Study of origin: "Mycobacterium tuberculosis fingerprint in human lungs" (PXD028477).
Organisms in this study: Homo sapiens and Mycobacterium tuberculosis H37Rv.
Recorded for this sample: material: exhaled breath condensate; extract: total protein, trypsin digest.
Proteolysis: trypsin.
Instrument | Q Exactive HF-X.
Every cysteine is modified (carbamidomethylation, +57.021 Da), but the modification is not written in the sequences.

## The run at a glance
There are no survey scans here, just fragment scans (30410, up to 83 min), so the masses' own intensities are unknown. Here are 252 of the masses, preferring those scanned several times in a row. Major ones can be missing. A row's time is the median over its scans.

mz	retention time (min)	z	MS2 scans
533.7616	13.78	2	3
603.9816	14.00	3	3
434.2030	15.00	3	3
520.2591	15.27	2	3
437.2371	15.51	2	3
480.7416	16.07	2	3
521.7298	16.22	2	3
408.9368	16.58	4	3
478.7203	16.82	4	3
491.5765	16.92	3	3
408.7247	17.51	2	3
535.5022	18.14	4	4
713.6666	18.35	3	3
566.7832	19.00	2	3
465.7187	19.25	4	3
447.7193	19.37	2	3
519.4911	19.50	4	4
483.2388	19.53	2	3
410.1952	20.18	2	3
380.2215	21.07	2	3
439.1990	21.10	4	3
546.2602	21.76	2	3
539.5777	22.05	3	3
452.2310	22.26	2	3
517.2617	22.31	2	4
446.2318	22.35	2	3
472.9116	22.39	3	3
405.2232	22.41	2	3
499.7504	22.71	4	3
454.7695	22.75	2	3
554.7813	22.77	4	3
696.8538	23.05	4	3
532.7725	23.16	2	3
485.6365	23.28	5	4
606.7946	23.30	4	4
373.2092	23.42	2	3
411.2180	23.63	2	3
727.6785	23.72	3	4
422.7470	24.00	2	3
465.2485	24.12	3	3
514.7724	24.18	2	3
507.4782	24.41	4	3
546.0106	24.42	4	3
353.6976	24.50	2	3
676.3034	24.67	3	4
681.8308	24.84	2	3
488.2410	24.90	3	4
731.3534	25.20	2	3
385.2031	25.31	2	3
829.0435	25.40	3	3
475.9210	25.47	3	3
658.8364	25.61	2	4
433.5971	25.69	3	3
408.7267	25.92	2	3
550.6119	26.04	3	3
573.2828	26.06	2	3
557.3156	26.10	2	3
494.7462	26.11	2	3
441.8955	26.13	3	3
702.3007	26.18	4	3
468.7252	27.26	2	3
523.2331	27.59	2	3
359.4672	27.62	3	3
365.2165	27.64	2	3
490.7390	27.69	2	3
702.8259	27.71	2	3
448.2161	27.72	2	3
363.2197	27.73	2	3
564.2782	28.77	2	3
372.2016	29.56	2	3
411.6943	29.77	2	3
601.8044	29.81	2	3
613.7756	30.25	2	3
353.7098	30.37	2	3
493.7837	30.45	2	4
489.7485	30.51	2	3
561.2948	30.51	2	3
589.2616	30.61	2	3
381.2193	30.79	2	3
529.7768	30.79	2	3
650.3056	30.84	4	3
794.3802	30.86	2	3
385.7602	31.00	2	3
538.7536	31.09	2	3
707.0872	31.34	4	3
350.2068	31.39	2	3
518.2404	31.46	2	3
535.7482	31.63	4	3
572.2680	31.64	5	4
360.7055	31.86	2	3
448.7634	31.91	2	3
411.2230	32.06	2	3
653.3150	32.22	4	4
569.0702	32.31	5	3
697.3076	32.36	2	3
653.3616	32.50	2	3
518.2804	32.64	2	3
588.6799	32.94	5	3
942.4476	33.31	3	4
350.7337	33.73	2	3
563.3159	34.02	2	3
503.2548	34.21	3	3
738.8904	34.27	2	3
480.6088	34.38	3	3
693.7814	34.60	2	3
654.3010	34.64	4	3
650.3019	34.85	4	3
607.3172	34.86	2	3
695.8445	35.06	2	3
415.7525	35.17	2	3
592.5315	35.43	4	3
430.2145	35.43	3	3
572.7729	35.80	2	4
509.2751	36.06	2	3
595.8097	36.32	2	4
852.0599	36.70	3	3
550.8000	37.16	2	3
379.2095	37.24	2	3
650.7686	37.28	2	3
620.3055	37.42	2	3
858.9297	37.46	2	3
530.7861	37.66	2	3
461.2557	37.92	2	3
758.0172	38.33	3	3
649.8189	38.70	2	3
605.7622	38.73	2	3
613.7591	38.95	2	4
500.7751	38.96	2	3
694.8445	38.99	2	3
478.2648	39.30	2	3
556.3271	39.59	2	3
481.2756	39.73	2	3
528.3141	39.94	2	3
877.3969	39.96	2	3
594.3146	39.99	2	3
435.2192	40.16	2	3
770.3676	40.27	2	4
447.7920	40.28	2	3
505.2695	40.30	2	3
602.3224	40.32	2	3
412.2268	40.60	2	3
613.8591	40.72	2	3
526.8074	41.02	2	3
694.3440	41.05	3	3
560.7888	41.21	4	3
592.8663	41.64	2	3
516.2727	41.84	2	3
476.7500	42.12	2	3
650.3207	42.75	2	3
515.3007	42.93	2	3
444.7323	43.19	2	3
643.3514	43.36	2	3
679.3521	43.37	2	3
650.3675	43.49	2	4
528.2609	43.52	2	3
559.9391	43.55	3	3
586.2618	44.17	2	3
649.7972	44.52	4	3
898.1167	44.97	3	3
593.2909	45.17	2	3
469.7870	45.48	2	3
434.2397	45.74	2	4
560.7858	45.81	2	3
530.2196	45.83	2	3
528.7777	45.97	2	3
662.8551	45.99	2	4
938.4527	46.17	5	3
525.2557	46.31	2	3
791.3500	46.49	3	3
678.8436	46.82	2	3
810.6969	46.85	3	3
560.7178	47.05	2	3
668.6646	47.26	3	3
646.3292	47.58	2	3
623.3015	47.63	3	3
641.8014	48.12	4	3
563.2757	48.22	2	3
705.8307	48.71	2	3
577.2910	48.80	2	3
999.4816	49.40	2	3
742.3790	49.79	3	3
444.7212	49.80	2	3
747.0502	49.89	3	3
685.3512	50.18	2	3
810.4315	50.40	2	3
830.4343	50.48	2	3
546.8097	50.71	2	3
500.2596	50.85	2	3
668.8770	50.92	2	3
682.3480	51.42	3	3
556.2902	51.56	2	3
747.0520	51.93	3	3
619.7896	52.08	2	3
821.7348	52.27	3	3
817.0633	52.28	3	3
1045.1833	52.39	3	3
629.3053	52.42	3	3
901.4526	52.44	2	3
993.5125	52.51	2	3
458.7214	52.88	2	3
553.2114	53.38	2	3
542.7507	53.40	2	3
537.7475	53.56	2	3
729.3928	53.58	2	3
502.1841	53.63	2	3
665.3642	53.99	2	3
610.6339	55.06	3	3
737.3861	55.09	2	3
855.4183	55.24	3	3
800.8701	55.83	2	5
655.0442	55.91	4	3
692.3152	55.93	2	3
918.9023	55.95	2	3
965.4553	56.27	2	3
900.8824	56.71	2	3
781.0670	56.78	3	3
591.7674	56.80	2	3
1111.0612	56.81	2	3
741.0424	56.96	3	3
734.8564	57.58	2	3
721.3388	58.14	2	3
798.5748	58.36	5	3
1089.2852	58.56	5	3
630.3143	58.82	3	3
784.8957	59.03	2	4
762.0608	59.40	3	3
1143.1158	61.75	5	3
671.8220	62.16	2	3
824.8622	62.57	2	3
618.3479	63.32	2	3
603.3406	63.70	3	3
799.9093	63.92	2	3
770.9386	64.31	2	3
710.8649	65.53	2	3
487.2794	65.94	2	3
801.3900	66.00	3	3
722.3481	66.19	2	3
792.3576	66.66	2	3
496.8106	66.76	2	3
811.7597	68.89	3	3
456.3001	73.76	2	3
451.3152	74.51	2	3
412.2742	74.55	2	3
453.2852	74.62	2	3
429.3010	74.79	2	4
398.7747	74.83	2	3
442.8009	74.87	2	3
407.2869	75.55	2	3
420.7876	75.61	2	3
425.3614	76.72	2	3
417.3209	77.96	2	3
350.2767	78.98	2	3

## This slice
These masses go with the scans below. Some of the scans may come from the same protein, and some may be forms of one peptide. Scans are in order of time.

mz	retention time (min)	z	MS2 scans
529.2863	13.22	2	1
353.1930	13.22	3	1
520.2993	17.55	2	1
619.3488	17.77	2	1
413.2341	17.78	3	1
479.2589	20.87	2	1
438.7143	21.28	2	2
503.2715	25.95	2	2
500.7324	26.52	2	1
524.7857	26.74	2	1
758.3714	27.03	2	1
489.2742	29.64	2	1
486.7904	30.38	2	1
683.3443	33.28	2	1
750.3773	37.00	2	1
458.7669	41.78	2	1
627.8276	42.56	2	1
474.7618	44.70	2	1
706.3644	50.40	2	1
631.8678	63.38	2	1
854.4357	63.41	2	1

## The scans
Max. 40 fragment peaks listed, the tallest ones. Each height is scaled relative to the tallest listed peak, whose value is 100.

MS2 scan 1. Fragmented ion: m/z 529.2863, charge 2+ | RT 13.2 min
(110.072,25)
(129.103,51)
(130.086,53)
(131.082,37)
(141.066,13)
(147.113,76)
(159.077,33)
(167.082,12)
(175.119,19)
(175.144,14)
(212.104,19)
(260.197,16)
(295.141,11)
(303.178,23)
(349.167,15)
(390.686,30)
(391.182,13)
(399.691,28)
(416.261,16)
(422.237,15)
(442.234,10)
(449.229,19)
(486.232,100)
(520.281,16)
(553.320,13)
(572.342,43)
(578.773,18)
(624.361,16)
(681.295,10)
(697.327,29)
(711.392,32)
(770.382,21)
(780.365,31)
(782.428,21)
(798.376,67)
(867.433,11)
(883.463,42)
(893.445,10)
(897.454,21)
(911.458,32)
Peaks accounted for:
147.11  y1+
260.20  y2+
572.34  y5+
422.24  y7++
486.23  b4+
697.33  b6+
349.17  b6++
798.38  b7+
399.69  b7++
911.46  b8+
129.10  y1-H2O+
130.09  y1-NH3+
780.37  b7-H2O+
390.69  b7-H2O++
391.18  b7-NH3++
893.45  b8-H2O+
770.38  a7+
883.46  a8+
520.28  precursor-H2O++
212.10  int PN
Top hit: VDRDPNTIK
Probability: 0.98
Source protein: Possible conserved membrane protein (Rv2520c, I6XEI0)
Another precursor seems to contribute: ASASNGSDDASAHIQR [z=3] - b2+ 159.08, y1+ 175.12, y2+ 303.18, y3+ 416.26, y4+ 553.32, y5+ 624.36, y6+ 711.39, y7+ 782.43, y8+ 897.45

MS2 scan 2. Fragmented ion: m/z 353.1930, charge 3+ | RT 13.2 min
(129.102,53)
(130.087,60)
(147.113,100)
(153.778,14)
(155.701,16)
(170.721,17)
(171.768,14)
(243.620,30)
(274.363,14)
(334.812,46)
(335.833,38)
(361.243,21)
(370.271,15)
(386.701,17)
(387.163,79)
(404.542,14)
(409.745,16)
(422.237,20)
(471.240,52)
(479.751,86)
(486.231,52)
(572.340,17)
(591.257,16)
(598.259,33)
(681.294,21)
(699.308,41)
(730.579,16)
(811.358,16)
Same neutral mass as scan 1, at another charge and at about the same time. The peaks in common include scan 1's b4+, y1+, y5+ and y7++.
Peaks accounted for:
147.11  y1+
361.24  y3+
572.34  y5+
422.24  y7++
479.75  y8++
486.23  b4+
243.62  b4++
129.10  y1-H2O+
130.09  y1-NH3+
471.24  y8-NH3++
387.16  int DRD
Top hit: VDRDPNTIK
Probability: 0.99
Source protein: Possible conserved membrane protein (Rv2520c, I6XEI0)

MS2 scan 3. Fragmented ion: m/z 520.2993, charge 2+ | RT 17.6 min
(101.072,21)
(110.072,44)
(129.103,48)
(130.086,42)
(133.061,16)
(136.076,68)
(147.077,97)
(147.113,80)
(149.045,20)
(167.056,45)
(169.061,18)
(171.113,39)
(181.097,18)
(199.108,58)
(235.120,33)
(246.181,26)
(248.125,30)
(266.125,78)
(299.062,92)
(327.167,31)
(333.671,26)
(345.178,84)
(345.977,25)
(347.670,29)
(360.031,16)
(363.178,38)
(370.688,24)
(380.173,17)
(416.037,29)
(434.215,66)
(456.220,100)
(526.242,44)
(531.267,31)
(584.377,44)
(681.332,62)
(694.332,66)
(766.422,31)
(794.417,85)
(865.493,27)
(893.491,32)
Peaks accounted for:
147.11  y1+
246.18  y2+
584.38  y6+
456.22  b4+
681.33  b7+
794.42  b8+
893.49  b9+
129.10  y1-H2O+
130.09  y1-NH3+
766.42  a8+
865.49  a9+
Top hit: RPSDPGALVK
Probability: 0.90
Source protein: Probable monoacyl phosphatidylinositol tetramannoside-binding protein LpqW (lpqW, P9WGU7)

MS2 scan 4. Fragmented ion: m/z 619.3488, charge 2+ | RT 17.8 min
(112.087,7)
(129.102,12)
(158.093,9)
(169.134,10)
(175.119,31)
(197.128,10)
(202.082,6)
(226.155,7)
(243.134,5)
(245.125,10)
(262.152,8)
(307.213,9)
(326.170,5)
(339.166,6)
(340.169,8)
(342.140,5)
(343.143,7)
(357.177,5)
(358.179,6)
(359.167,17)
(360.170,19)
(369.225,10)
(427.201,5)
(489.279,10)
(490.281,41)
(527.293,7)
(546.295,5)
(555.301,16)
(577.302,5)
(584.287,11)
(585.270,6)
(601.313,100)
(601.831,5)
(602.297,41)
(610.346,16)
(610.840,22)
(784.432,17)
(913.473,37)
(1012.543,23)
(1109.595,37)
Peaks accounted for:
175.12  y1+
369.23  y3+
527.29  y5+
784.43  y8+
913.47  y9+
1012.54  y10+
1109.60  y11+
555.30  y11++
226.16  b2+
158.09  y1-NH3+
546.30  y11-H2O++
307.21  b3-H2O+
610.35  precursor-H2O++
610.84  precursor-NH3++
326.17  int PVE
112.09  Imm-R-NH3
Top hit: KPVEGSLGTPPR
Probability: 0.99
Source protein: Uncharacterized protein Rv1488 (Rv1488, P9WPR9)

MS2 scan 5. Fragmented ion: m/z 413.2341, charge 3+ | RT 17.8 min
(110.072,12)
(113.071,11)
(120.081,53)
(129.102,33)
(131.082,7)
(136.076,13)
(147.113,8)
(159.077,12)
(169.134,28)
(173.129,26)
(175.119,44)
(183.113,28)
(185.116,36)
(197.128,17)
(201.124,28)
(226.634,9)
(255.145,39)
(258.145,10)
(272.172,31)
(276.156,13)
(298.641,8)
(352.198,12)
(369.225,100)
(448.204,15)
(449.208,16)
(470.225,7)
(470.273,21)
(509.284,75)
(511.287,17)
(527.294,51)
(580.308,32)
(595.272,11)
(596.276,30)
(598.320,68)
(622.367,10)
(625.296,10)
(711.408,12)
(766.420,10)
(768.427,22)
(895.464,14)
Same neutral mass as scan 4, in a different charge state and at about the same time. The peaks in common include that scan's y1+, y3+ and y5+.
Peaks accounted for:
175.12  y1+
272.17  y2+
369.23  y3+
185.12  y3++
470.27  y4+
527.29  y5+
511.29  b5+
598.32  b6+
711.41  b7+
768.43  b8+
255.15  y2-NH3+
352.20  y3-NH3+
226.63  y4-H2O++
509.28  y5-H2O+
622.37  y6-H2O+
766.42  y8-H2O+
895.46  y9-H2O+
580.31  b6-H2O+
131.08  int GT-CO
159.08  int GT
169.13  int PV-CO
173.13  int SL-CO
183.11  int SL-H2O
197.13  int PV
201.12  int SL
258.15  int GSL
470.23  int PVEGS
Top hit: KPVEGSLGTPPR
Probability: 0.99
Source protein: Uncharacterized protein Rv1488 (Rv1488, P9WPR9)

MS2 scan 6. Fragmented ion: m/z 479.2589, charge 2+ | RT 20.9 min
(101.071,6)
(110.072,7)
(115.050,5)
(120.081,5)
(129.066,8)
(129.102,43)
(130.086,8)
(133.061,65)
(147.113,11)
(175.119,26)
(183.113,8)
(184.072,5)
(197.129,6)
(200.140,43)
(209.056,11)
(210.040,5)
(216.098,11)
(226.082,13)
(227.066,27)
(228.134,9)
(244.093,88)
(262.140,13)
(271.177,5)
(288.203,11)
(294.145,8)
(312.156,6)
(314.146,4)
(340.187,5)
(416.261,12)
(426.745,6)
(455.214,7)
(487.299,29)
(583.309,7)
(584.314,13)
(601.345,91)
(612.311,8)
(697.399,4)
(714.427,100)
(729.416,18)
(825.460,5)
Peaks accounted for:
175.12  y1+
288.20  y2+
416.26  y3+
487.30  y4+
601.35  y5+
714.43  y6+
244.09  b2+
271.18  y2-NH3+
584.31  y5-NH3+
697.40  y6-NH3+
825.46  y7-NH3+
226.08  b2-H2O+
227.07  b2-NH3+
216.10  a2+
200.14  int IN-CO
228.13  int IN
314.15  int NAQ
101.07  Imm-Q
Top hit: DQINAQLR
Probability: 0.99
Source protein: Uncharacterized protein Rv1488 (Rv1488, P9WPR9)

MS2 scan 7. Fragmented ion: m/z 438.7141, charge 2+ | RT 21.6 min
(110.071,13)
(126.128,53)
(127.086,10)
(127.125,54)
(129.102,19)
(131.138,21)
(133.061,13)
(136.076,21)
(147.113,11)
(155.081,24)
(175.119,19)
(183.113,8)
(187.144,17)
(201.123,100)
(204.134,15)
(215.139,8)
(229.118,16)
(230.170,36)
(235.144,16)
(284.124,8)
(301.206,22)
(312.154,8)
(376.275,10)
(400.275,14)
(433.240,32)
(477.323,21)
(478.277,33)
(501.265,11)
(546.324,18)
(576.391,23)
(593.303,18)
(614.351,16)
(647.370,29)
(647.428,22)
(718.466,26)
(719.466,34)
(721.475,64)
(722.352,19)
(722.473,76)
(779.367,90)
Peaks accounted for:
175.12  y1+
478.28  y4+
593.30  y5+
722.35  y6+
779.37  y7+
155.08  b2+
284.12  b3+
127.09  a2+
Top hit: PGEDGVFR
Probability: 0.99
Source protein: Uncharacterized protein Rv1488 (Rv1488, P9WPR9)

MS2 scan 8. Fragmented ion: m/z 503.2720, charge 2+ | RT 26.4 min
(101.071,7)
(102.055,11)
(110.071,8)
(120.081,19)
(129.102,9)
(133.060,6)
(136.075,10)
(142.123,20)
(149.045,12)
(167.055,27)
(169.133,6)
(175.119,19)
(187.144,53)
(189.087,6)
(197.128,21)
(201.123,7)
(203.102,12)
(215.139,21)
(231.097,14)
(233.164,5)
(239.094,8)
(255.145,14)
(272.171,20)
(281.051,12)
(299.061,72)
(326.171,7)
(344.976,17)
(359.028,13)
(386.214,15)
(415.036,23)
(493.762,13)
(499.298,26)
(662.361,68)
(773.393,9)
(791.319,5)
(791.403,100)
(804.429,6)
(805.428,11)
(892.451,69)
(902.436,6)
Peaks accounted for:
175.12  y1+
272.17  y2+
386.21  y3+
499.30  y4+
662.36  y5+
791.40  y6+
892.45  y7+
215.14  b2+
255.15  y2-NH3+
773.39  y6-H2O+
197.13  b2-H2O+
326.17  b3-H2O+
187.14  a2+
203.10  int TE-CO
231.10  int TE
102.06  Imm-E
136.08  Imm-Y
Top hit: ITEYLNPR
Probability: 0.99
Source protein: GDP-polyphosphate phosphotransferase (ppk2, O05877)

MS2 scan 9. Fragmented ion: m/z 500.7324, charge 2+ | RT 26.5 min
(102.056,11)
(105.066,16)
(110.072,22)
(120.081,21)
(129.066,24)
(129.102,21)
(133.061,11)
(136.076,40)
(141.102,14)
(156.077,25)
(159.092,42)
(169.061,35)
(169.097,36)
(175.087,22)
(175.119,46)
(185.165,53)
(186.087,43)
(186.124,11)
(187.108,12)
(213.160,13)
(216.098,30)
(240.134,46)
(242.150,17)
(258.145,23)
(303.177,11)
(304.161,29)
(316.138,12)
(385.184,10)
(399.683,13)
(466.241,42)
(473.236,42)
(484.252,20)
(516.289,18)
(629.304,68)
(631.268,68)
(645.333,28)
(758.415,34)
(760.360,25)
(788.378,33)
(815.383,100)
Peaks accounted for:
175.12  y1+
303.18  y2+
466.24  y3+
629.30  y4+
815.38  y5+
186.09  b2+
399.68  y5-NH3++
169.06  b2-NH3+
136.08  Imm-Y
159.09  Imm-W
Top hit: GQWYYQR
Probability: 0.90
Source protein: GDP-polyphosphate phosphotransferase (ppk2, O05877)

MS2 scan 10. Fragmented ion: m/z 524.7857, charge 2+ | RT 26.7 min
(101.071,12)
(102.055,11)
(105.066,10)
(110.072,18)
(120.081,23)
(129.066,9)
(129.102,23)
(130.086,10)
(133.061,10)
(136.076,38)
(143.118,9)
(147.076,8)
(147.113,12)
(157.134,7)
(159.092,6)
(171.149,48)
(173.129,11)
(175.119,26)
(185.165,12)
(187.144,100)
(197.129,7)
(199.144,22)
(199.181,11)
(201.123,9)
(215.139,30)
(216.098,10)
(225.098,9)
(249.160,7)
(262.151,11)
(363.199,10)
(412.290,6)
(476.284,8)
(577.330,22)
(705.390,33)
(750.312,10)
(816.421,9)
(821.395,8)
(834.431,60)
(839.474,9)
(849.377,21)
Peaks accounted for:
175.12  y1+
262.15  y2+
363.20  y3+
476.28  y4+
577.33  y5+
705.39  y6+
834.43  y7+
215.14  b2+
816.42  y7-H2O+
197.13  b2-H2O+
187.14  a2+
101.07  Imm-Q
102.06  Imm-E
Top hit: TLEQTLTSR
Probability: 0.99
Source protein: Uncharacterized protein Rv1488 (Rv1488, P9WPR9)

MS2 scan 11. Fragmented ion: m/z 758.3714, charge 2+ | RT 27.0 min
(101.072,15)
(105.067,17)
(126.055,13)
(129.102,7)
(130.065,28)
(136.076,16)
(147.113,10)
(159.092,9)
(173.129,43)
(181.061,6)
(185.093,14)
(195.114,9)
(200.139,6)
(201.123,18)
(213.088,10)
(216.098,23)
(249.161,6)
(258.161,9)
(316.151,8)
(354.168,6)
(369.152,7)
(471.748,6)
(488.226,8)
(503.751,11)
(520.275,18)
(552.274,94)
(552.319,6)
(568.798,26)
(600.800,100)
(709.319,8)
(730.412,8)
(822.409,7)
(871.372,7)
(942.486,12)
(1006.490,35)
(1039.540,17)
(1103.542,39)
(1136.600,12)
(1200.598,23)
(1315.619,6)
Peaks accounted for:
147.11  y1+
709.32  y6+
822.41  y7+
1006.49  y9+
503.75  y9++
1103.54  y10+
552.27  y10++
1200.60  y11+
600.80  y11++
1315.62  y12+
201.12  b2+
316.15  b3+
129.10  y1-H2O+
942.49  y9-CH4SO+
471.75  y9-CH4SO++
1039.54  y10-CH4SO+
520.28  y10-CH4SO++
1136.60  y11-CH4SO+
568.80  y11-CH4SO++
173.13  a2+
185.09  int PS
195.11  int PP
213.09  int DP
101.07  Imm-Q
Top hit: SIDPPPSIQASM(+15.99)EK
Probability: 0.99
Source protein: Uncharacterized protein Rv1488 (Rv1488, P9WPR9)

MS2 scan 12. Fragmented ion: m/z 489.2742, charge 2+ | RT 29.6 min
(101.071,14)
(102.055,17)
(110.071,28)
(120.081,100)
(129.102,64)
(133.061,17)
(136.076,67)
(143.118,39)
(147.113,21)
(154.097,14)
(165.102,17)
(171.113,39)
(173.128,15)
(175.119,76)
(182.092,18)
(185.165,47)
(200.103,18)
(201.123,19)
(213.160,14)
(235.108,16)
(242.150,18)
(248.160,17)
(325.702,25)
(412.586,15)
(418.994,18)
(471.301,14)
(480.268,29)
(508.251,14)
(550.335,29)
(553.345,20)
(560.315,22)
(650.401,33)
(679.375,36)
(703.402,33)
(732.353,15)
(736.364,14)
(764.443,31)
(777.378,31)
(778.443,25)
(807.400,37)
Peaks accounted for:
175.12  y1+
550.34  y4+
679.38  y5+
778.44  y6+
200.10  b2+
182.09  b2-H2O+
101.07  a1+
480.27  precursor-H2O++
102.06  Imm-E
136.08  Imm-Y
Top hit: QAVEYVIR
Probability: 0.99
Source protein: Peptidoglycan endopeptidase RipB (ripB, P9WHU5)

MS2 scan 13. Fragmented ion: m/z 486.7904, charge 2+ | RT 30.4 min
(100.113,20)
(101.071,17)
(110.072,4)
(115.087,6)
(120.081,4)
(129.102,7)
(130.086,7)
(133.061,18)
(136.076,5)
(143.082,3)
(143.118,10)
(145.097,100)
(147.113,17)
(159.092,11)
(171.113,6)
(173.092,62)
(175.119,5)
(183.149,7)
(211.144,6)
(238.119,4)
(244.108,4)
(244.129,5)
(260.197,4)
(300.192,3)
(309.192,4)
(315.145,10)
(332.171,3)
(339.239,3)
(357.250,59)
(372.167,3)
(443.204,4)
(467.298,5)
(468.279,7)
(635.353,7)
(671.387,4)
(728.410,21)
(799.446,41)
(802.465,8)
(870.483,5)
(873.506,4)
Peaks accounted for:
147.11  y1+
802.47  y8+
873.51  y9+
171.11  b2+
129.10  y1-H2O+
130.09  y1-NH3+
300.19  y3-NH3+
143.12  a2+
Top hit: VADAIVSAVK
Probability: 0.90
Source protein: Probable oxidoreductase EphD (ephD, P9WGS3)
Another precursor seems to contribute: TAAGWQPLK [z=2] - b2+ 173.09, b3+ 244.13, y2+ 260.20, y3+ 357.25, y5+ 671.39, y6+ 728.41, y7+ 799.45, y8+ 870.48

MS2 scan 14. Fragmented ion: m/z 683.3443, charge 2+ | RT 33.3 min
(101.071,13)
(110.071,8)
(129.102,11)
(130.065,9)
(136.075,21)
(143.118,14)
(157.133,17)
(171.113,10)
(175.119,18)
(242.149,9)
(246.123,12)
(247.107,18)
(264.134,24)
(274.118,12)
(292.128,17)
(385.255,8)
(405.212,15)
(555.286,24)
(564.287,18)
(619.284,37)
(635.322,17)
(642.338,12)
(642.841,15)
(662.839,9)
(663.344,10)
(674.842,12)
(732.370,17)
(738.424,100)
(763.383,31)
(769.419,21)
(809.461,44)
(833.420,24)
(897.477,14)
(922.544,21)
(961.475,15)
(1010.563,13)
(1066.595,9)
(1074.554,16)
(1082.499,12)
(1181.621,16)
Peaks accounted for:
175.12  y1+
619.28  y5+
732.37  y6+
833.42  y7+
961.48  y8+
1074.55  y9+
292.13  b2+
405.21  b3+
555.29  y5-CH4SO+
769.42  y7-CH4SO+
897.48  y8-CH4SO+
1010.56  y9-CH4SO+
274.12  b2-H2O+
101.07  a1+
264.13  a2+
136.08  Imm-Y
Top hit: QYLQTLPEM(+15.99)AR
Probability: 0.98
Source protein: Uncharacterized protein Rv1488 (Rv1488, P9WPR9)

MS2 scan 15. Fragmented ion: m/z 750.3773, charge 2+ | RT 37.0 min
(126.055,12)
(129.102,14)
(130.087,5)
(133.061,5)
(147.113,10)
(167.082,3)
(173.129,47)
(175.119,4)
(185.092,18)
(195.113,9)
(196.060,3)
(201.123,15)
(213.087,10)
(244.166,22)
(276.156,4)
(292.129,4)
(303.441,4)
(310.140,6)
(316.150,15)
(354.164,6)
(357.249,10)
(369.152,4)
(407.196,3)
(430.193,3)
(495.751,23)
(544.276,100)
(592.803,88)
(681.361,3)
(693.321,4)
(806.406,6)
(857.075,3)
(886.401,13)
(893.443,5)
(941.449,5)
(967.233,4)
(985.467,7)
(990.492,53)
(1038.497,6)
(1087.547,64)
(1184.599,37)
Against scan 11, this peptide measures about 15.99 Da lighter. The peaks in common include scan 11's b2+, b3+ and y1+. Shifted by that mass, divided by the ion's charge: that scan's y6+ to 693.32, y7+ to 806.41, y9+ to 990.49, y9++ to 495.75, y10+ to 1087.55.
Peaks accounted for:
147.11  y1+
276.16  y2+
407.20  y3+
693.32  y6+
806.41  y7+
893.44  y8+
990.49  y9+
495.75  y9++
1087.55  y10+
544.28  y10++
1184.60  y11+
592.80  y11++
201.12  b2+
316.15  b3+
129.10  y1-H2O+
130.09  y1-NH3+
173.13  a2+
167.08  int PS-H2O
185.09  int PS
195.11  int PP
213.09  int DP
310.14  int DPP
Top hit: SIDPPPSIQASMEK
Probability: 0.99
Source protein: Uncharacterized protein Rv1488 (Rv1488, P9WPR9)

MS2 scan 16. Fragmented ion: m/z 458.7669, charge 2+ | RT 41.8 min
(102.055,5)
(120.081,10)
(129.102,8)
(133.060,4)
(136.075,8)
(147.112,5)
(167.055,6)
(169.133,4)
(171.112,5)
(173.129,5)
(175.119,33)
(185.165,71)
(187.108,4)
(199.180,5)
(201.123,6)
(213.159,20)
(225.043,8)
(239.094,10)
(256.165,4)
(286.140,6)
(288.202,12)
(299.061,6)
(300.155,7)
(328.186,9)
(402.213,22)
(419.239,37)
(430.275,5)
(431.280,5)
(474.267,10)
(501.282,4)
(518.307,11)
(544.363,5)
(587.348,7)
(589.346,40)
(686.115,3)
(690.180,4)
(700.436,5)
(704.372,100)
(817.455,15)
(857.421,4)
Peaks accounted for:
175.12  y1+
419.24  y3+
518.31  y4+
589.35  y5+
704.37  y6+
817.46  y7+
213.16  b2+
328.19  b3+
402.21  y3-NH3+
501.28  y4-NH3+
185.17  a2+
171.11  int AV
286.14  int DAV
300.16  int LDA
120.08  Imm-F
Top hit: VLDAVPFR
Probability: 0.99
Source protein: Esterase LipI (lipI, P71668)

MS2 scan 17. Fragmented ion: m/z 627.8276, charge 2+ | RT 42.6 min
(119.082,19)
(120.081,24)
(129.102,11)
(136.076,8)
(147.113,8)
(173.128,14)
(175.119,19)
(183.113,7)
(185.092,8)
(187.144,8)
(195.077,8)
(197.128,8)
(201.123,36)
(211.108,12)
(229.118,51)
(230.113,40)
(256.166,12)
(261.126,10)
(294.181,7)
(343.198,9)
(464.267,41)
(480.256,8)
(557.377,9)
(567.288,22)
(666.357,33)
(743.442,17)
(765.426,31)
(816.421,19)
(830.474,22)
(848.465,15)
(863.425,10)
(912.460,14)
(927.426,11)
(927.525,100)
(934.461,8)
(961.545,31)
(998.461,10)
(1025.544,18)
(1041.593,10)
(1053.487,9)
Peaks accounted for:
175.12  y1+
480.26  y4+
567.29  y5+
666.36  y6+
765.43  y7+
912.46  y8+
1025.54  y9+
230.11  b2+
343.20  b3+
848.47  y8-CH4SO+
961.55  y9-CH4SO+
120.08  Imm-F
Top hit: TQLM(+15.99)VVSFTGR
Probability: 0.99
Source protein: Conserved protein (Rv0580c, O53777)
Another precursor seems to contribute: EVVPSDAGVIIR [z=2] - b2+ 229.12, y5+ 557.38, y7+ 743.44, y8+ 830.47, y9+ 927.53

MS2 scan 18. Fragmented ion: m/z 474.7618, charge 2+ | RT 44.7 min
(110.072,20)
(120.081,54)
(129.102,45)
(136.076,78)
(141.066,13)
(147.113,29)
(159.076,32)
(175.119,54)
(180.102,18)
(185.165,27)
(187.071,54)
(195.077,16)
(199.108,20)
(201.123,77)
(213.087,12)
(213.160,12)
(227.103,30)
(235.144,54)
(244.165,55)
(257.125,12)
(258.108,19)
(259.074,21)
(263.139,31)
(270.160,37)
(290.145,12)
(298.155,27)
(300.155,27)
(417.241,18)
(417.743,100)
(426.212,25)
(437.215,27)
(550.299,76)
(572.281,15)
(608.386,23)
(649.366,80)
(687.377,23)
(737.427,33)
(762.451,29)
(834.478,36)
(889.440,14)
Peaks accounted for:
175.12  y1+
290.15  y2+
437.22  y3+
550.30  y4+
649.37  y5+
762.45  y6+
187.07  b2+
300.16  b3+
159.08  a2+
120.08  Imm-F
Top hit: GEIVLFDR
Probability: 0.99
Source protein: GDP-polyphosphate phosphotransferase (ppk2, O05877)

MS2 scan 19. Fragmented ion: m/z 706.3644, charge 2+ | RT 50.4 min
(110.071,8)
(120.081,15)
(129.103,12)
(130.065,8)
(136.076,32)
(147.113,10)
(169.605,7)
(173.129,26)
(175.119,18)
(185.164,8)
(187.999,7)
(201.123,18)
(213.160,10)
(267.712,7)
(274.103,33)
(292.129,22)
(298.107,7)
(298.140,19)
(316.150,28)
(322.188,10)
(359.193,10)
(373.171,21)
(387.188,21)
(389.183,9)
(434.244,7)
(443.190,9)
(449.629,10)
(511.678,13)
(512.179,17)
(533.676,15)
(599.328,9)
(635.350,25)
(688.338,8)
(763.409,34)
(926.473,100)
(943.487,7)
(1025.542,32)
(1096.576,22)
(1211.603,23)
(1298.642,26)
Peaks accounted for:
175.12  y1+
322.19  y2+
635.35  y5+
763.41  y6+
926.47  y7+
1025.54  y8+
1096.58  y9+
1211.60  y10+
1298.64  y11+
201.12  b2+
316.15  b3+
387.19  b4+
298.14  b3-H2O+
173.13  a2+
359.19  a4+
274.10  int SDA
292.13  int YQ
373.17  int SDAV
120.08  Imm-F
136.08  Imm-Y
Top hit: ISDAVYQAELFR
Probability: 0.99
Source protein: GDP-polyphosphate phosphotransferase (ppk2, O05877)

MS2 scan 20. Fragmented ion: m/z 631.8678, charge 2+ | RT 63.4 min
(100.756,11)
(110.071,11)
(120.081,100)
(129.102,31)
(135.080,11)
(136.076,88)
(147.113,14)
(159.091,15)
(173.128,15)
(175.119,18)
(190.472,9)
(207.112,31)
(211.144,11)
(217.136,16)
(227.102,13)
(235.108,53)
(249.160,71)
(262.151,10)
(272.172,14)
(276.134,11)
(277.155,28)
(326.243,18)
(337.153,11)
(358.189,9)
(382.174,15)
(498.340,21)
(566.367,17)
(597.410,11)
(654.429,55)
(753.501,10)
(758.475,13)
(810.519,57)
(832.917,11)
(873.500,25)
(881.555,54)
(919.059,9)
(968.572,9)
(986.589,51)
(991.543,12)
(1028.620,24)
Peaks accounted for:
175.12  y1+
272.17  y2+
498.34  y4+
597.41  y5+
654.43  y6+
753.50  y7+
810.52  y8+
881.56  y9+
1028.62  y10+
235.11  b2+
382.17  b3+
207.11  a2+
211.14  int IP
276.13  int FAG
326.24  int VLI
120.08  Imm-F
136.08  Imm-Y
Top hit: YAFAGVGVLIPR
Probability: 0.99
Source protein: Peptidoglycan endopeptidase RipB (ripB, P9WHU5)

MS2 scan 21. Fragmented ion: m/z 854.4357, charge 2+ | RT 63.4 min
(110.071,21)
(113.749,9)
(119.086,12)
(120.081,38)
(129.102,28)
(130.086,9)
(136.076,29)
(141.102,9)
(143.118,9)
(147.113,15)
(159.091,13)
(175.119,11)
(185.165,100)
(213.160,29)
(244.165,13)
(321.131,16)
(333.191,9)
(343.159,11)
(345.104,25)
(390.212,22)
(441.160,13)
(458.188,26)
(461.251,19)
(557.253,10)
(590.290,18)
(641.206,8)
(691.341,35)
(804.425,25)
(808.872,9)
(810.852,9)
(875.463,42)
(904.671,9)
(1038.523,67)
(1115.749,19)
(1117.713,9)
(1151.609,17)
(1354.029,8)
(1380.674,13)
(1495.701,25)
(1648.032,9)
Peaks accounted for:
147.11  y1+
333.19  y2+
390.21  y3+
461.25  y4+
590.29  y5+
691.34  y6+
804.43  y7+
875.46  y8+
1038.52  y9+
1151.61  y10+
1380.67  y12+
1495.70  y13+
213.16  b2+
557.25  b5+
129.10  y1-H2O+
130.09  y1-NH3+
185.17  a2+
343.16  int IDN
345.10  int DND
458.19  int IDND
136.08  Imm-Y
159.09  Imm-W
Top hit: VIDNDLYALTEAGWK
Probability: 0.99
Source protein: Conserved protein (Rv0580c, O53777)

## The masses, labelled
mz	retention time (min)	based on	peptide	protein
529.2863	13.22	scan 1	VDRDPNTIK	Possible conserved membrane protein (I6XEI0)
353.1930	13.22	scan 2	VDRDPNTIK	Possible conserved membrane protein (I6XEI0)
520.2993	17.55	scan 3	RPSDPGALVK	lpqW
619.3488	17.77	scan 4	KPVEGSLGTPPR	Rv1488
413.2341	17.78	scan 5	KPVEGSLGTPPR	Rv1488
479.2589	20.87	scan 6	DQINAQLR	Rv1488
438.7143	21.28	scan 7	PGEDGVFR	Rv1488
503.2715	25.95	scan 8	ITEYLNPR	ppk2
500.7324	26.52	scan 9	GQWYYQR	ppk2
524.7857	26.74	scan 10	TLEQTLTSR	Rv1488
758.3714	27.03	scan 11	SIDPPPSIQASM(+15.99)EK	Rv1488
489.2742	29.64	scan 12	QAVEYVIR	ripB
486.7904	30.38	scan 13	VADAIVSAVK	ephD
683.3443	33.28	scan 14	QYLQTLPEM(+15.99)AR	Rv1488
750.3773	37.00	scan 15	SIDPPPSIQASMEK	Rv1488
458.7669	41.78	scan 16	VLDAVPFR	lipI
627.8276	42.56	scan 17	TQLM(+15.99)VVSFTGR	Conserved protein (O53777)
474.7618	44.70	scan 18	GEIVLFDR	ppk2
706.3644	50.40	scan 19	ISDAVYQAELFR	ppk2
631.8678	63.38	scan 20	YAFAGVGVLIPR	ripB
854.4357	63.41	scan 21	VIDNDLYALTEAGWK	Conserved protein (O53777)

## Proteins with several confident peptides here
- Scans 4, 5, 6, 7, 10, 11, 14 and 15: 6 peptides of Uncharacterized protein Rv1488 (Rv1488, P9WPR9). These scans cover residues 130-146, 167-180, 277-287, 314-321 and 367-378 of its 381 residues.
- Scans 8, 9, 18 and 19: 4 peptides of GDP-polyphosphate phosphotransferase (ppk2, O05877). These scans cover residues 33-44, 82-89, 105-111 and 120-127 of its 295 residues.
- Scans 12 and 20: 2 peptides of Peptidoglycan endopeptidase RipB (ripB, P9WHU5). These scans cover residues 110-117 and 158-169 of its 241 residues.
- Scans 17 and 21: 2 peptides of Conserved protein (Rv0580c, O53777). These scans cover residues 39-49 and 63-77 of its 163 residues.